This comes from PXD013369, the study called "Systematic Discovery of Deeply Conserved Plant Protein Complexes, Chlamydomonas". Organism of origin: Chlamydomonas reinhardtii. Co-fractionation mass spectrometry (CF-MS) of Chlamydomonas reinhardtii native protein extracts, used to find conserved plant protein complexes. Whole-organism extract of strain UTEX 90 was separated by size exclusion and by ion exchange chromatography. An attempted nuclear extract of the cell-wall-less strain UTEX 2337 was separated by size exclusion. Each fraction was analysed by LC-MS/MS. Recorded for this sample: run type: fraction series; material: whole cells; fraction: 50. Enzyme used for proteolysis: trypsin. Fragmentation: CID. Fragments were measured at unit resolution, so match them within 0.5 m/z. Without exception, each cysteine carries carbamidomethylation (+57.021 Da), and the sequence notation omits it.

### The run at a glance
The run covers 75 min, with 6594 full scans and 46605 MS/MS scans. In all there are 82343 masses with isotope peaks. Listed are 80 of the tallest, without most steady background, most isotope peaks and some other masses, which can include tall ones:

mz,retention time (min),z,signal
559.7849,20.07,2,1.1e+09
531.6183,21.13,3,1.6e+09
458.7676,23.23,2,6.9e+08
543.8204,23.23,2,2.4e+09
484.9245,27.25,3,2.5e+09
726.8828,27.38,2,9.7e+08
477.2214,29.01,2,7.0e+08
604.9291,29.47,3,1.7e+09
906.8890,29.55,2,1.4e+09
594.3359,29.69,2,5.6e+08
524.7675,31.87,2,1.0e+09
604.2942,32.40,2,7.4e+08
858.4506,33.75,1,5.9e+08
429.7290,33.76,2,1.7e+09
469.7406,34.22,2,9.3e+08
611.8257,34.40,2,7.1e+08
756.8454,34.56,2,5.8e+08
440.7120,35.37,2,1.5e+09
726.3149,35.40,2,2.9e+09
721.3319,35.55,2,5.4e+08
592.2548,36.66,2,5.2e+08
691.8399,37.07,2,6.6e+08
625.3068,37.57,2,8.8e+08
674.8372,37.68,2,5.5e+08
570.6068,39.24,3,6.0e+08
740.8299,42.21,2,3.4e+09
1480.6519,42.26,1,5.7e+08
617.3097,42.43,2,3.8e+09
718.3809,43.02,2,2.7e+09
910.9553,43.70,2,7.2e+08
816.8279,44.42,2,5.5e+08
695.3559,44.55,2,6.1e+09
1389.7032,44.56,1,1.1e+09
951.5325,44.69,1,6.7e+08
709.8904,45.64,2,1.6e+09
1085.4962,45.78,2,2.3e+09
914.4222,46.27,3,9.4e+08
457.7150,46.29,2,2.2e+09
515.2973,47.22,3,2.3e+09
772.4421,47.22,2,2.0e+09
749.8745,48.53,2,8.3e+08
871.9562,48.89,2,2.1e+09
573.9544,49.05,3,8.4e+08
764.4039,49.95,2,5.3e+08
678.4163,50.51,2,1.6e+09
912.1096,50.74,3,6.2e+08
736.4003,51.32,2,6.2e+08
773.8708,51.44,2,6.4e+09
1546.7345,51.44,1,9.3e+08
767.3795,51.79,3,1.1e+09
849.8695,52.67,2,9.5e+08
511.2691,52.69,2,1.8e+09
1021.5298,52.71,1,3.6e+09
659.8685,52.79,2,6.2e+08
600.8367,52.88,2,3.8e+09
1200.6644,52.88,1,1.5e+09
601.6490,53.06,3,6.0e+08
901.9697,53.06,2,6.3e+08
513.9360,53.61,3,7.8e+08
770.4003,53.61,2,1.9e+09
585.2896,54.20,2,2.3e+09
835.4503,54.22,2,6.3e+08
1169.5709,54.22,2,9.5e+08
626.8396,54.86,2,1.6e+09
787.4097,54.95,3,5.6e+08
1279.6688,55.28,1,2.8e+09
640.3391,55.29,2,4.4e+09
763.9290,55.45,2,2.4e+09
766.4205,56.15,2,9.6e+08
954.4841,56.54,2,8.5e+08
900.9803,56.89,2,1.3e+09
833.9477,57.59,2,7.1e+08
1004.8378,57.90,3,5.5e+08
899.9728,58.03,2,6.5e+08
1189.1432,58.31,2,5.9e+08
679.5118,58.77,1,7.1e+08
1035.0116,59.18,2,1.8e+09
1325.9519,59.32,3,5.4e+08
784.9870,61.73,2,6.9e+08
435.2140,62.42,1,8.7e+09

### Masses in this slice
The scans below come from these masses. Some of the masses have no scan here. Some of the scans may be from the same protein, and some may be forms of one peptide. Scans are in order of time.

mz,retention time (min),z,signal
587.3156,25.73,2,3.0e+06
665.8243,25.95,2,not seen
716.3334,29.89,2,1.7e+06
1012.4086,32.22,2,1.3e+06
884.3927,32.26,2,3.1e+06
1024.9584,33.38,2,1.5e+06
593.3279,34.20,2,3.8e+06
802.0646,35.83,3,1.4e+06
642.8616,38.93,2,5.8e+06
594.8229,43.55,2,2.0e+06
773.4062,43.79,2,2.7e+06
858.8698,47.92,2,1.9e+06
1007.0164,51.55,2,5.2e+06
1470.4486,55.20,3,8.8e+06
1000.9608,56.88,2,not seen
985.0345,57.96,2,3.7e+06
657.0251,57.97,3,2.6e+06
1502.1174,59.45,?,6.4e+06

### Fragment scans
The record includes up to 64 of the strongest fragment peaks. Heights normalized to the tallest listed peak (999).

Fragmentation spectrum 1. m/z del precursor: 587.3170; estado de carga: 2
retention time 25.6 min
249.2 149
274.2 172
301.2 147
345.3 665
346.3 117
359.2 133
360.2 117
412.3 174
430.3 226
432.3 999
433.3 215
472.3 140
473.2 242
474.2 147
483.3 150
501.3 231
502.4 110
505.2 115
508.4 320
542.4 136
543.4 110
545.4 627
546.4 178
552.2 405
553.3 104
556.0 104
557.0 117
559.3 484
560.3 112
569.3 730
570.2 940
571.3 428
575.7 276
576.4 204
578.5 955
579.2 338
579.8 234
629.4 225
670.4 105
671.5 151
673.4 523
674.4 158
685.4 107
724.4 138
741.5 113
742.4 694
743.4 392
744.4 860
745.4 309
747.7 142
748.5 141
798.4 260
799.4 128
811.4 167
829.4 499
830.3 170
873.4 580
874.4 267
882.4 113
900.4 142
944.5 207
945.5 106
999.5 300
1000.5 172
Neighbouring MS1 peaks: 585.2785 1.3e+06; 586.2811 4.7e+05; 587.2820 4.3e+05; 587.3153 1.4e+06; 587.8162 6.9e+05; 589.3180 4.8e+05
Annotated peaks: 274.2 y2+; 301.2 b4+; 345.3 y3+; 412.3 b5-H2O+; 430.3 b5+; 432.3 y4+; 433.3 y4+ 13C; 483.3 b6-H2O+; 501.3 b6+; 508.4 y10++; 545.4 y5+; 546.4 y5+ 13C; 578.5 prec-H2O++; 629.4 b7+; 673.4 y6+; 674.4 y6+ 13C; 724.4 b8-H2O+; 742.4 b8+; 743.4 b8+ 13C; 744.4 y7+; 745.4 y7+ 13C; 811.4 b9-H2O+; 829.4 b9+; 830.3 b9+ 13C; 873.4 y8+; 874.4 y8+ 13C; 882.4 b10-H2O+; 900.4 b10+; 944.5 y9+; 945.5 y9+ 13C; 999.5 b11+; 1000.5 b11+ 13C
What it could be:
  ASAAEAQLSAVR - 99%

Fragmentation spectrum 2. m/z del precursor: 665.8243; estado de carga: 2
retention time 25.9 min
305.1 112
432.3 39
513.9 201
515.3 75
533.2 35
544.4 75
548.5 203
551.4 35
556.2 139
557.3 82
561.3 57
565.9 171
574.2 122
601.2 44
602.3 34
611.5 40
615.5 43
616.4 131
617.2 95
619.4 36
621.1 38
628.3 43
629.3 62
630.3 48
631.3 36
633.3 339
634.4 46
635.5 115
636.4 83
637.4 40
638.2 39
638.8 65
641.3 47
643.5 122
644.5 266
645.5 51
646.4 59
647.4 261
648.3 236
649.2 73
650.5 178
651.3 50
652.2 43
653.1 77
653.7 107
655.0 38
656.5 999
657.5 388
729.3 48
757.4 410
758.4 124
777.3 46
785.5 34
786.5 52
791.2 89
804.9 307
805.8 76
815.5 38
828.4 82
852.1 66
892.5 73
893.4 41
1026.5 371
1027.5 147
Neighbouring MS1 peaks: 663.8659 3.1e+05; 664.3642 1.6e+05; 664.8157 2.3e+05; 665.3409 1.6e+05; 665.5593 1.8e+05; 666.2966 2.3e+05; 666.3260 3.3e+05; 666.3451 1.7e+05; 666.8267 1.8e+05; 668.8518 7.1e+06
Annotated peaks: 305.1 b3+; 432.3 y4+; 513.9 y10++; 548.5 y11-H2O++; 556.2 b6-H2O+; 561.3 y5+; 574.2 b6+; 656.5 prec-H2O++; 757.4 y7+; 758.4 y7+ 13C; 828.4 y8+; 1026.5 y10+; 1027.5 y10+ 13C
What it could be:
  CGSPTAPVESGLR - 99%

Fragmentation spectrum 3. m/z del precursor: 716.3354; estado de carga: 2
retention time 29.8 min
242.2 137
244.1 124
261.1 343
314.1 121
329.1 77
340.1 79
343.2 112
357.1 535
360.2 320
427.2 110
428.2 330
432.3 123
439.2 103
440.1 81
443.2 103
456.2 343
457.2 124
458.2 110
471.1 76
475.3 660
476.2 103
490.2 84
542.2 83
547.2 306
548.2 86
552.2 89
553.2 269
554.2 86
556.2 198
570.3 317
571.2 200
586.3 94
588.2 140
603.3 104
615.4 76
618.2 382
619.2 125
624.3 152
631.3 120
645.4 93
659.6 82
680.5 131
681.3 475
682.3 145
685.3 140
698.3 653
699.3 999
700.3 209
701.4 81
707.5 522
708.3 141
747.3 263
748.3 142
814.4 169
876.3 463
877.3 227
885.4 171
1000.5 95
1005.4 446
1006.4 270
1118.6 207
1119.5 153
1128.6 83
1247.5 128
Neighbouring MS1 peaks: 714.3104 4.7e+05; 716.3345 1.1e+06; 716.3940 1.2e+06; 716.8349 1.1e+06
Annotated peaks: 314.1 b3+; 427.2 b4+; 432.3 y3+; 547.2 y4+; 548.2 y4+ 13C; 556.2 b5+; 615.4 y10-H2O++; 618.2 y5+; 619.2 y5+ 13C; 624.3 y10++; 685.3 b6+; 707.5 prec-H2O++; 747.3 y6+; 748.3 y6+ 13C; 814.4 b7+; 876.3 y7+; 877.3 y7+ 13C; 885.4 b8+; 1000.5 b9+; 1005.4 y8+; 1006.4 y8+ 13C; 1118.6 y9+; 1119.5 y9+ 13C; 1128.6 b10+; 1247.5 y10+
What it could be:
  IAELEEEADQER - 99%

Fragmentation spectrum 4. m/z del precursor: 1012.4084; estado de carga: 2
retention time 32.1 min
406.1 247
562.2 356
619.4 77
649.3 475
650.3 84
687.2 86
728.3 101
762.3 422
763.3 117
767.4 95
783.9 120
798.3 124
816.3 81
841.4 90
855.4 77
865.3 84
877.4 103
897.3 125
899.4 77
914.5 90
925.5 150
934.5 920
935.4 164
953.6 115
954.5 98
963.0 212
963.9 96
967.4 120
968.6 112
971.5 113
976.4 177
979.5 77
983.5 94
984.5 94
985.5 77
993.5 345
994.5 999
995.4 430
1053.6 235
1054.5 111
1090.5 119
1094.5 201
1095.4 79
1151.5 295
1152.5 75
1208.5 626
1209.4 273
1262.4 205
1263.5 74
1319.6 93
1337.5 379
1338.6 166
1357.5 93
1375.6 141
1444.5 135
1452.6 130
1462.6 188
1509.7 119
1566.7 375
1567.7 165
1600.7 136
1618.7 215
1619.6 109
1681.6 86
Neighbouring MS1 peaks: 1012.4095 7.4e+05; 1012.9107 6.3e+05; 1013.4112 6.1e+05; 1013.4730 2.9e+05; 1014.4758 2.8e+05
Annotated peaks: 406.1 y3+; 562.2 y5+; 649.3 y6+; 650.3 y6+ 13C; 687.2 b8+; 762.3 y7+; 763.3 y7+ 13C; 783.9 y16++; 798.3 b9-H2O+; 816.3 b9+; 841.4 y17++; 855.4 b10-H2O+; 877.4 y8+; 934.5 y9+ or y19++; 1090.5 b12+; 1094.5 y10+; 1095.4 y10+ 13C; 1151.5 y11+; 1152.5 y11+ 13C; 1208.5 y12+; 1209.4 y12+ 13C; 1262.4 b14+; 1263.5 b14+ 13C; 1337.5 y13+; 1338.6 y13+ 13C; 1357.5 b15-H2O+; 1375.6 b15+; 1444.5 b16-H2O+; 1452.6 y14+; 1462.6 b16+; 1509.7 y15+; 1566.7 y16+; 1567.7 y16+ 13C; 1600.7 b18-H2O+; 1618.7 b18+; 1619.6 b18+ 13C; 1681.6 y17+
What it could be:
  GVGEDGGDEGGCGDLSGVCAR - 99%

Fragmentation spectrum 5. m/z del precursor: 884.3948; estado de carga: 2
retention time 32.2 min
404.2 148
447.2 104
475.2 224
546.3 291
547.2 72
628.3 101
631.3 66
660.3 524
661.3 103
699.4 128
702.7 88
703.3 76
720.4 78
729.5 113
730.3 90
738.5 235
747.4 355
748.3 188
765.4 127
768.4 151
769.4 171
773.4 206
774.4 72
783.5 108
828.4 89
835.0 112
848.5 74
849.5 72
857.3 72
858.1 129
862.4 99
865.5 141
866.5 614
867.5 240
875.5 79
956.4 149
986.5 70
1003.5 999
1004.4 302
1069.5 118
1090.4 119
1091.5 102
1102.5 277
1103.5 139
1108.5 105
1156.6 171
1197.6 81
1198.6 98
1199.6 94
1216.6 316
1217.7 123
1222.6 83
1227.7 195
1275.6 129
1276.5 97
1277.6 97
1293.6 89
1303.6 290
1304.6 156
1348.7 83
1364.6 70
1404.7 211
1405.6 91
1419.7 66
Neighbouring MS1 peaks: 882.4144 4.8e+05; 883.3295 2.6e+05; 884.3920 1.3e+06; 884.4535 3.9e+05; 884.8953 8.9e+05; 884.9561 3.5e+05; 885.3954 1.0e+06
Annotated peaks: 404.2 y3+; 447.2 b4-H2O+; 475.2 y4+; 546.3 y5+; 547.2 y5+ 13C; 660.3 y6+; 661.3 y6+ 13C; 738.5 y14++; 747.4 b7-H2O+; 765.4 b7+; 773.4 y7+; 774.4 y7+ 13C; 862.4 b8-H2O+; 875.5 prec-H2O++; 986.5 y9-NH3+; 1003.5 y9+; 1004.4 y9+ 13C; 1090.4 b10-H2O+; 1102.5 y10+; 1103.5 y10+ 13C; 1108.5 b10+; 1216.6 y11+; 1217.7 y11+ 13C; 1222.6 b11+; 1275.6 b12-H2O+; 1293.6 b12+; 1303.6 y12+; 1304.6 y12+ 13C; 1364.6 b13+; 1404.7 y13+; 1405.6 y13+ 13C
What it could be:
  EYATSNVDDLNAANDR - 99%

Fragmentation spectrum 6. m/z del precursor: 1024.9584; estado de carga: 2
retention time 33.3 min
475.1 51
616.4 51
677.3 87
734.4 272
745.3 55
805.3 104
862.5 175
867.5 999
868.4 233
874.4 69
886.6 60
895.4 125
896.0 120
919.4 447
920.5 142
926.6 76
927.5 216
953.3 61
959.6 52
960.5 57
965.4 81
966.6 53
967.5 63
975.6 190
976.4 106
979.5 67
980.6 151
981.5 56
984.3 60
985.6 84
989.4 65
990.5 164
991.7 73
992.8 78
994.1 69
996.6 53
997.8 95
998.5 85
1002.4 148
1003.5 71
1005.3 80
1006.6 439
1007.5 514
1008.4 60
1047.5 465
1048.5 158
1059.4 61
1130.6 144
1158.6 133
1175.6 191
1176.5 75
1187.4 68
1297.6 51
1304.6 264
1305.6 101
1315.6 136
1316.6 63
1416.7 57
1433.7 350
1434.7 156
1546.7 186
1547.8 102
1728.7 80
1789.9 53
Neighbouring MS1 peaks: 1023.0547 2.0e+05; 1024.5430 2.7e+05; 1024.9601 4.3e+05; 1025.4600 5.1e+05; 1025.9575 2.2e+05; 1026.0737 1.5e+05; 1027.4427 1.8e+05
Annotated peaks: 475.1 a4+; 616.4 b5+; 677.3 y8+; 734.4 y9+; 745.3 b6+; 805.3 y10+; 862.5 y11+; 874.4 b7+; 895.4 y20++; 919.4 y12+; 920.5 y12+ 13C; 959.6 y21++; 984.3 b8-H2O+; 985.6 b8-NH3+; 990.5 y13+; 1002.4 b8+; 1003.5 b8+ 13C; 1047.5 y14+; 1048.5 y14+ 13C; 1059.4 b9+; 1130.6 b10+; 1158.6 y15-NH3+; 1175.6 y15+; 1176.5 y15+ 13C; 1187.4 b11+; 1297.6 b13-H2O+; 1304.6 y16+; 1305.6 y16+ 13C; 1315.6 b13+; 1316.6 b13+ 13C; 1416.7 y17-NH3+; 1433.7 y17+; 1434.7 y17+ 13C; 1546.7 y18+; 1547.8 y18+ 13C; 1728.7 b19+; 1789.9 y20+
What it could be:
  MQGWIEEQGAGGAGGGGGQSSK - 99%

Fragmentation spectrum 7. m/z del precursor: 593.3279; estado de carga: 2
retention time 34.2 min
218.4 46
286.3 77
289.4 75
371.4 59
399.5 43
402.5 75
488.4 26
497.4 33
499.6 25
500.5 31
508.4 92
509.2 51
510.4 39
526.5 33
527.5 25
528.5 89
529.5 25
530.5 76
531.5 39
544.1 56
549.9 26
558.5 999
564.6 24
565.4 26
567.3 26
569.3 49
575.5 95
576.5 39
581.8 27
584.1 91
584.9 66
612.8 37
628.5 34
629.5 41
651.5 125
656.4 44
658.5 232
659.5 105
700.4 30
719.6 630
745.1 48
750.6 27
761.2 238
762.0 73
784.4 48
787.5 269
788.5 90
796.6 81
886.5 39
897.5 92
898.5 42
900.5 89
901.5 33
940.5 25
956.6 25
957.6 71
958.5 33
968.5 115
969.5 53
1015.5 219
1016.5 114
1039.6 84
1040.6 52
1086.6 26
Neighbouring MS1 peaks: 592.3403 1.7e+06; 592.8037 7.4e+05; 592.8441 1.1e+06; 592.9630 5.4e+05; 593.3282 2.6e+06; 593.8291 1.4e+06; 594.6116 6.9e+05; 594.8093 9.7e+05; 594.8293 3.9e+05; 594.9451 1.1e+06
Annotated peaks: 286.3 b3+; 508.4 y9++; 528.5 b5+; 529.5 b5+ 13C; 530.5 y5+; 656.4 b6+; 658.5 y6+; 659.5 y6+ 13C; 784.4 b7+; 787.5 y7+; 788.5 y7+ 13C; 897.5 b8+; 898.5 b8+ 13C; 900.5 y8+; 901.5 y8+ 13C; 968.5 b9+; 969.5 b9+ 13C; 1015.5 y9+; 1016.5 y9+ 13C; 1039.6 b10+; 1040.6 b10+ 13C; 1086.6 y10+
What it could be:
  VADLEQQLAAK - 99%

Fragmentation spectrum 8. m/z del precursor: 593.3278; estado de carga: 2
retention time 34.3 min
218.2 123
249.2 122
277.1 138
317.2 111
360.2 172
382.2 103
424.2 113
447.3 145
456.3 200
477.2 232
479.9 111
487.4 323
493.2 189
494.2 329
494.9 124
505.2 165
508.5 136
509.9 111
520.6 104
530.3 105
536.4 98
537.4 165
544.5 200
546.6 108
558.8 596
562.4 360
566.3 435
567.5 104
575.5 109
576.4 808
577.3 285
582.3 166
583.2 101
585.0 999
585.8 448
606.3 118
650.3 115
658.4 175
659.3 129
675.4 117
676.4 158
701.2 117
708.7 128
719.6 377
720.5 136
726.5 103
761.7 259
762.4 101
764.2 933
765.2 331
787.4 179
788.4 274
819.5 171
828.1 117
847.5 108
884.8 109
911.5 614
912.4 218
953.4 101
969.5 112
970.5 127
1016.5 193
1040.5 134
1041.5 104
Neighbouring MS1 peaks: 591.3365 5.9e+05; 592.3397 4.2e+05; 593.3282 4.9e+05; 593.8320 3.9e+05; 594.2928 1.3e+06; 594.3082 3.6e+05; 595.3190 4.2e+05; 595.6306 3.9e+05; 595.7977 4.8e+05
The same precursor as scan 7 and at about the same time. Shared peaks include that scan's y5+, y6+, y7+ and y9++.
Annotated peaks: 218.2 y2+; 508.5 y9++; 530.3 y5+; 658.4 y6+; 787.4 y7+
What it could be:
  VADLEQQLAAK - 90%

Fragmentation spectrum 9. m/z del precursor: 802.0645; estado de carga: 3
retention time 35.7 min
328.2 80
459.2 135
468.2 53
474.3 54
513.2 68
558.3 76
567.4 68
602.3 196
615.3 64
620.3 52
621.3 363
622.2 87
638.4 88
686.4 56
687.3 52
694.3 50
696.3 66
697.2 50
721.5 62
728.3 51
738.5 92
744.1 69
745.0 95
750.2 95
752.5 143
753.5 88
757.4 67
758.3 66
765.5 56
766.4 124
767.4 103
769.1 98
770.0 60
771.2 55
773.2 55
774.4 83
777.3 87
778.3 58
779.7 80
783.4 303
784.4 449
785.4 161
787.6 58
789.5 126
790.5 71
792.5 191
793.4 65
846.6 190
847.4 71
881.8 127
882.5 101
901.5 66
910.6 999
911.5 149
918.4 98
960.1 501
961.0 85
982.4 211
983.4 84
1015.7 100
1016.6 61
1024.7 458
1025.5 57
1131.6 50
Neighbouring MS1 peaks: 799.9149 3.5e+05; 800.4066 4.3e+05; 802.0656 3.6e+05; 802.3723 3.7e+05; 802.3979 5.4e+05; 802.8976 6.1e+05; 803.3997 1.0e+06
Annotated peaks: 468.2 b5-H2O+; 567.4 b6-H2O+; 621.3 y5-H2O+; 622.2 y5-H2O+ 13C; 696.3 y6+; 738.5 y13++; 745.0 b15-H2O++; 750.2 y21+++ or y7-NH3+; 769.1 y22+++; 881.8 y16++; 910.6 y17++; 960.1 y18++; 1015.7 y19-H2O++; 1024.7 y19++
What it could be:
  VGSIEVGASEAQHQLMAGQAQHR - 99%

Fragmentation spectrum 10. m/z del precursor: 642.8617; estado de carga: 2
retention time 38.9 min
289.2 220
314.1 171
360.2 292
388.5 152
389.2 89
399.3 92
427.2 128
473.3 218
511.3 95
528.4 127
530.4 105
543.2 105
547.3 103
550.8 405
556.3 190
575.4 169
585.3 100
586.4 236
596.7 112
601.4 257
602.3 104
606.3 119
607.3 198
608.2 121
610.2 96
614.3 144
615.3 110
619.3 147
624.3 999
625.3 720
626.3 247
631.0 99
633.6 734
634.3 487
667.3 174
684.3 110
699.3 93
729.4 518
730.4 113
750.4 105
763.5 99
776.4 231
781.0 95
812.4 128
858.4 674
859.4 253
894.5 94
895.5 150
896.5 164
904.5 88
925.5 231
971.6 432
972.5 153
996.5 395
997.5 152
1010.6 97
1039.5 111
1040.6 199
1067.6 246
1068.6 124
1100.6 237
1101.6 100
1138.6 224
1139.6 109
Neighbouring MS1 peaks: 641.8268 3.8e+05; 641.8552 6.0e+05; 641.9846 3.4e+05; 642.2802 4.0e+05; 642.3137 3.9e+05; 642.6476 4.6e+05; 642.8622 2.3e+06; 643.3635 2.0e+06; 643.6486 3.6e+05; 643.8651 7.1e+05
Annotated peaks: 289.2 y3+; 314.1 b3+; 360.2 y4+; 399.3 a4+; 427.2 b4+; 473.3 y5+; 528.4 a5+; 550.8 y10++; 556.3 b5+; 586.4 y11++; 601.4 y6+; 602.3 y6+ 13C; 633.6 prec-H2O++; 667.3 b6-NH3+; 684.3 b6+; 729.4 y7+; 730.4 y7+ 13C; 812.4 b7+; 858.4 y8+; 859.4 y8+ 13C; 925.5 b8+; 971.6 y9+; 972.5 y9+ 13C; 996.5 b9+; 997.5 b9+ 13C; 1067.6 b10+; 1068.6 b10+ 13C; 1100.6 y10+; 1101.6 y10+ 13C; 1138.6 b11+; 1139.6 b11+ 13C
What it could be:
  LAELEQQLAAAK - 99%

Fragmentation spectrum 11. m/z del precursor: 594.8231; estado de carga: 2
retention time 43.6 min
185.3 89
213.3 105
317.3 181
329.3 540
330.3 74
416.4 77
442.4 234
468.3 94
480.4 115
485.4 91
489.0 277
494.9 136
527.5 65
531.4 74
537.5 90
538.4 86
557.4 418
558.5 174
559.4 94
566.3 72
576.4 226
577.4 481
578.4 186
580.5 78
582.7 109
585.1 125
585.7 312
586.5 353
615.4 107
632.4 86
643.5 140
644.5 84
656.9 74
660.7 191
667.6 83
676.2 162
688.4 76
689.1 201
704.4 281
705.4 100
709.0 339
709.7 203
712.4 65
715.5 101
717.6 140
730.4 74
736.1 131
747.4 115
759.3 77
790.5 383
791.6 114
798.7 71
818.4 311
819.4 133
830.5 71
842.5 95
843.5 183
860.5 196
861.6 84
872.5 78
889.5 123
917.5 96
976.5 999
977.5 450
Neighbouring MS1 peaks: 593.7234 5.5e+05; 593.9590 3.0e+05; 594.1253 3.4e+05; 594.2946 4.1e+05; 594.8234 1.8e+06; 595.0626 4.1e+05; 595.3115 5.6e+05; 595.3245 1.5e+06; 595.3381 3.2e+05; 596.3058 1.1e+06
Annotated peaks: 185.3 a2+; 213.3 b2+; 329.3 y3+; 442.4 y4+; 468.3 b5-NH3+; 485.4 b5+; 489.0 y9++; 557.4 y5+; 558.5 y5+ 13C; 585.7 prec-H2O++; 615.4 b6-NH3+; 632.4 b6+; 704.4 y6+; 705.4 y6+ 13C; 730.4 b7-NH3+; 747.4 b7+; 818.4 y7+; 819.4 y7+ 13C; 842.5 b8-H2O+; 843.5 b8-NH3+; 860.5 b8+; 861.6 b8+ 13C; 872.5 y8-NH3+; 889.5 y8+; 976.5 y9+; 977.5 y9+ 13C
What it could be:
  LVSANFDLPGR - 99%

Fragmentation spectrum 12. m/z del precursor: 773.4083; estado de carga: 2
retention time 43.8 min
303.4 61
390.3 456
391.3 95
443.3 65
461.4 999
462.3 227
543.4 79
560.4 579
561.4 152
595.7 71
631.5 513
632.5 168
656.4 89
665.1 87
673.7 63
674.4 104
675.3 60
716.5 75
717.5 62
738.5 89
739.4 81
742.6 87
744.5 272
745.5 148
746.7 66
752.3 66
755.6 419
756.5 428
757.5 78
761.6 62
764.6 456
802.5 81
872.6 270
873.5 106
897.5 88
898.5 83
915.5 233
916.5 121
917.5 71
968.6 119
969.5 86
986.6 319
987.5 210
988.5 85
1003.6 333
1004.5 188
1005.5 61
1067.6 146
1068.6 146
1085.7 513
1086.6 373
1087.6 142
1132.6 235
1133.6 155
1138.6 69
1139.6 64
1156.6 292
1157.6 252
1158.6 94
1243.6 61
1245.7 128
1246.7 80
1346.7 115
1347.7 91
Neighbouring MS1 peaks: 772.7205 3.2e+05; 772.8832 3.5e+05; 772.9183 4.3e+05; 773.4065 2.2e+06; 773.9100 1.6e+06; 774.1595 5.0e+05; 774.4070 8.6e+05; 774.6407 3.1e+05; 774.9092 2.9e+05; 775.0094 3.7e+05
Annotated peaks: 303.4 y2+; 390.3 y3+; 391.3 y3+ 13C; 443.3 y4-H2O+; 461.4 y4+; 462.3 y4+ 13C; 560.4 y5+; 561.4 y5+ 13C; 631.5 y6+; 632.5 y6+ 13C; 656.4 b6-H2O+; 674.4 b6+; 675.3 b6+ 13C; 744.5 y7+; 745.5 y7+ 13C; 764.6 prec-H2O++; 802.5 b7+; 872.6 y8+; 873.5 y8+ 13C; 897.5 b8-H2O+; 915.5 b8+; 916.5 b8+ 13C; 968.6 b9-H2O+; 969.5 b9-H2O+ 13C; 986.6 b9+; 987.5 b9+ 13C; 1003.6 y9+; 1004.5 y9+ 13C; 1067.6 b10-H2O+; 1068.6 b10-NH3+; 1085.7 b10+; 1086.6 b10+ 13C; 1132.6 y10+; 1133.6 y10+ 13C; 1138.6 b11-H2O+; 1156.6 b11+; 1157.6 b11+ 13C; 1243.6 b12+; 1245.7 y11+; 1246.7 y11+ 13C; 1346.7 y12+; 1347.7 y12+ 13C
What it could be:
  AQTLEMQLAVASQR - 99%

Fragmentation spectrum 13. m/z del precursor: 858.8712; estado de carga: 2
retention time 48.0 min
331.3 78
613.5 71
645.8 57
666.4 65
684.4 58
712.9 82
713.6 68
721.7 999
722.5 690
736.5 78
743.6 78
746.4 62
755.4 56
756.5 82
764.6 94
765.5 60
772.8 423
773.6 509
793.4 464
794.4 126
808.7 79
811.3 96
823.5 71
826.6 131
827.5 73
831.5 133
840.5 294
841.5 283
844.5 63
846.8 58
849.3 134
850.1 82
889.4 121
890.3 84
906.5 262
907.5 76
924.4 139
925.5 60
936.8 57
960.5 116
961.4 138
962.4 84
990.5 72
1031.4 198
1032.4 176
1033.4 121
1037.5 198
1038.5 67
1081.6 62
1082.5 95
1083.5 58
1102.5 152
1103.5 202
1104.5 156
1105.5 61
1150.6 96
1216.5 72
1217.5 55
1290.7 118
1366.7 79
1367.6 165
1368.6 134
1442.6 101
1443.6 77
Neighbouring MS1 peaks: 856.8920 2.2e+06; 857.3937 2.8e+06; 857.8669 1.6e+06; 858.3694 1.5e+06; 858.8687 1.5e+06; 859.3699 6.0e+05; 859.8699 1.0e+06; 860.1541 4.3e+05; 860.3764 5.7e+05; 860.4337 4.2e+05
Annotated peaks: 736.5 y6+; 793.4 y7+; 794.4 y7+ 13C; 811.3 b7+; 850.1 prec-H2O++; 889.4 y8-NH3+; 890.3 y8-NH3+ 13C; 906.5 y8+; 907.5 y8+ 13C; 924.4 b8+; 925.5 b8+ 13C; 1037.5 y9+; 1038.5 y9+ 13C; 1150.6 y10+
What it could be:
  YGGCELMLGCMAQAR - 90%

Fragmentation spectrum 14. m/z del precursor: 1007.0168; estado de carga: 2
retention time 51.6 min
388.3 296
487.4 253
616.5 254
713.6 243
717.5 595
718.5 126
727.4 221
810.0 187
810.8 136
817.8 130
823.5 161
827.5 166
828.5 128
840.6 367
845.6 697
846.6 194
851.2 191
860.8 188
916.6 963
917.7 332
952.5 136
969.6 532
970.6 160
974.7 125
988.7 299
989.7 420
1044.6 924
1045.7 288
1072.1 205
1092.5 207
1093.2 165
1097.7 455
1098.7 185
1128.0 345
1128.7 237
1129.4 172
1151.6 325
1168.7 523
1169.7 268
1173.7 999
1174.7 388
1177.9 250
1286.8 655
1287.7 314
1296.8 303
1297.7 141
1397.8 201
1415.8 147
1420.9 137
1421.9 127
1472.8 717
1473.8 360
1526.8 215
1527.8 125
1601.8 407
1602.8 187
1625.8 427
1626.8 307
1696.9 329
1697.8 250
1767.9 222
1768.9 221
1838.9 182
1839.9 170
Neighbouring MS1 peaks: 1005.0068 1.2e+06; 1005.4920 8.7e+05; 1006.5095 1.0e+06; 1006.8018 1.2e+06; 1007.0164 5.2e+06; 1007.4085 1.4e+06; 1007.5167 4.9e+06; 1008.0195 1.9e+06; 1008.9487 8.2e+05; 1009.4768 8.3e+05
Annotated peaks: 388.3 y4+; 487.4 y5+; 616.5 y6+; 717.5 y7+; 718.5 y7+ 13C; 727.4 b7+; 823.5 b8-NH3+; 827.5 y8-H2O+; 840.6 b8+; 845.6 y8+; 846.6 y8+ 13C; 851.2 y16++; 916.6 y9+; 917.7 y9+ 13C; 952.5 b9-NH3+; 969.6 b9+; 970.6 b9+ 13C; 1044.6 y10+; 1045.7 y10+ 13C; 1097.7 b10+; 1098.7 b10+ 13C; 1151.6 b11-NH3+; 1168.7 b11+; 1169.7 b11+ 13C; 1173.7 y11+; 1174.7 y11+ 13C; 1286.8 y12+; 1287.7 y12+ 13C; 1296.8 b12+; 1297.7 b12+ 13C; 1397.8 b13+; 1415.8 y13+; 1472.8 y14+; 1473.8 y14+ 13C; 1526.8 b14+; 1527.8 b14+ 13C; 1601.8 y15+; 1602.8 y15+ 13C; 1625.8 b15+; 1626.8 b15+ 13C; 1696.9 b16+; 1697.8 b16+ 13C; 1767.9 b17+; 1768.9 b17+ 13C; 1838.9 b18+; 1839.9 b18+ 13C
What it could be:
  VNVVEGELEQAQTEVAAAR - 99%

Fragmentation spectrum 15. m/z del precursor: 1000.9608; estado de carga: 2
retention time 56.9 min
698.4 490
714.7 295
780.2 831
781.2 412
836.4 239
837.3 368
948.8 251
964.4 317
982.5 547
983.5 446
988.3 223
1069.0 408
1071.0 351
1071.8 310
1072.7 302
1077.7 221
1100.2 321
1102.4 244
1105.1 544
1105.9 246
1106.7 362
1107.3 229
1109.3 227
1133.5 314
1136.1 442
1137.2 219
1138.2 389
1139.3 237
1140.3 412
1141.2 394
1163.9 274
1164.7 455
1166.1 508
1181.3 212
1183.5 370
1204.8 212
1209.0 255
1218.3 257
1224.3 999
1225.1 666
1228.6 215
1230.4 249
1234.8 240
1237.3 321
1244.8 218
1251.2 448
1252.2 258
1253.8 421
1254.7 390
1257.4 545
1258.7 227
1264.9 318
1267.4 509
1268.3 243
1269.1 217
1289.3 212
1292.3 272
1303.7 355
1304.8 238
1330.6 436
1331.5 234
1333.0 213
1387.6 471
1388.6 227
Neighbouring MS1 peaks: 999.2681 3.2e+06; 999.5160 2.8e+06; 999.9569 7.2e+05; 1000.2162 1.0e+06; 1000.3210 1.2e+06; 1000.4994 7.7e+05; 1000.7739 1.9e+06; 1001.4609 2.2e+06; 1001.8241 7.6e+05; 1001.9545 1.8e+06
Annotated peaks: 698.4 y6+; 1133.5 b11+; 1183.5 y11+; 1303.7 b13+; 1304.8 b13+ 13C; 1330.6 y12+; 1331.5 y12+ 13C; 1387.6 y13+; 1388.6 y13+ 13C
What it could be:
  DALSNLGFDAEAVSSFDDK - 55%

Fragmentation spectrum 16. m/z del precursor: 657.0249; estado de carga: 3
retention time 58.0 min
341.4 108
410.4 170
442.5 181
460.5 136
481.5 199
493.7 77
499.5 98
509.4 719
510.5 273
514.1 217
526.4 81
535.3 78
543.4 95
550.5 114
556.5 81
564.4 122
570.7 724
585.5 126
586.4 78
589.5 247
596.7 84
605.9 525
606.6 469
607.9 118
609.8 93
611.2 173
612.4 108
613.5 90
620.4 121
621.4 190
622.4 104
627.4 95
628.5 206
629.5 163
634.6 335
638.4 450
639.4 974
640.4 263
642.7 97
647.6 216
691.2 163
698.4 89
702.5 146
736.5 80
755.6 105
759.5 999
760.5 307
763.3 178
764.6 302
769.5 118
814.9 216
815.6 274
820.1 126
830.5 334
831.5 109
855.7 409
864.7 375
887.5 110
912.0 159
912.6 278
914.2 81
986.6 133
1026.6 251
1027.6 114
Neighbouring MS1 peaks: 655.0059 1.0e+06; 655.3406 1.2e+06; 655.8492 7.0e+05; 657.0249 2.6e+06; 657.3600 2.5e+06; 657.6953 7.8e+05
Annotated peaks: 460.5 y4+; 499.5 b6+; 514.1 b13++; 543.4 y11++; 556.5 b7+; 570.7 b14++; 589.5 y5+; 605.9 b15++; 627.4 b8+; 634.6 b16++; 691.2 b17++; 698.4 b9+; 702.5 y6+; 755.6 b18++ or y17-H2O++; 759.5 y7+; 760.5 y7+ 13C; 764.6 y17++; 769.5 b10+; 814.9 y18++; 820.1 b19++; 830.5 y8+; 831.5 y8+ 13C; 855.7 b20++; 864.7 y19++; 912.0 b21++; 914.2 y20++; 1026.6 b13+; 1027.6 b13+ 13C
What it could be:
  AAVVTGGAAADAALAGLEEALK - 99%

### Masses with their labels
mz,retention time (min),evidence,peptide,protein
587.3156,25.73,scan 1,ASAAEAQLSAVR,Uncharacterized protein (A0A2K3DKA0)
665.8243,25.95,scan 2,CGSPTAPVESGLR,NAD(+) diphosphatase (A0A2K3DD43)
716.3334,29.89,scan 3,IAELEEEADQER,Uncharacterized protein (A0A2K3DKA0)
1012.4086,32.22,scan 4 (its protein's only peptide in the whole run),GVGEDGGDEGGCGDLSGVCAR,Pherophorin domain-containing protein (A0A2K3E0K4) (rests on one peptide)
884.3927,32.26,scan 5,EYATSNVDDLNAANDR,Uncharacterized protein (A0A2K3DKA0)
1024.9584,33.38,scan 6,MQGWIEEQGAGGAGGGGGQSSK,Uncharacterized protein (A0A2K3DKA0)
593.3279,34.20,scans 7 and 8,VADLEQQLAAK,Uncharacterized protein (A0A2K3DKA0)
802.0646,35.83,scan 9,VGSIEVGASEAQHQLMAGQAQHR,Uncharacterized protein (A0A2K3DKA0)
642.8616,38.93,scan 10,LAELEQQLAAAK,Uncharacterized protein (A0A2K3DKA0)
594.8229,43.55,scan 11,LVSANFDLPGR,Uncharacterized protein (A0A2K3DR16)
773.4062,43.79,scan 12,AQTLEMQLAVASQR,Uncharacterized protein (A0A2K3DKA0)
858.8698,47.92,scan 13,YGGCELMLGCMAQAR,NAD(+) diphosphatase (A0A2K3DD43)
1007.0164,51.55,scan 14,VNVVEGELEQAQTEVAAAR,Uncharacterized protein (A0A2K3DKA0)
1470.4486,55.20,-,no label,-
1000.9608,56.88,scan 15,DALSNLGFDAEAVSSFDDK (uncertain),"Uncharacterized protein (A0A2K3DR16), if the peptide is right"
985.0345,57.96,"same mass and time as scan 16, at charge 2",AAVVTGGAAADAALAGLEEALK,Uncharacterized protein (A0A2K3DKA0)
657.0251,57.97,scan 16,AAVVTGGAAADAALAGLEEALK,Uncharacterized protein (A0A2K3DKA0)
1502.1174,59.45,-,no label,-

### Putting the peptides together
- Scans 1, 3, 5, 6, 7, 8, 9, 10, 12, 14 and 16: 10 peptides of Uncharacterized protein (CHLRE_07g336750v5, A0A2K3DKA0). These scans cover residues 141-152, 162-183, 231-253, 270-281, 349-376, 396-406, 507-539 and 545-566 of its 3869 residues.
- Scans 2 and 13: 2 peptides of NAD(+) diphosphatase (CHLRE_09g396900v5, A0A2K3DD43). These scans cover residues 220-232 and 321-335 of its 463 residues.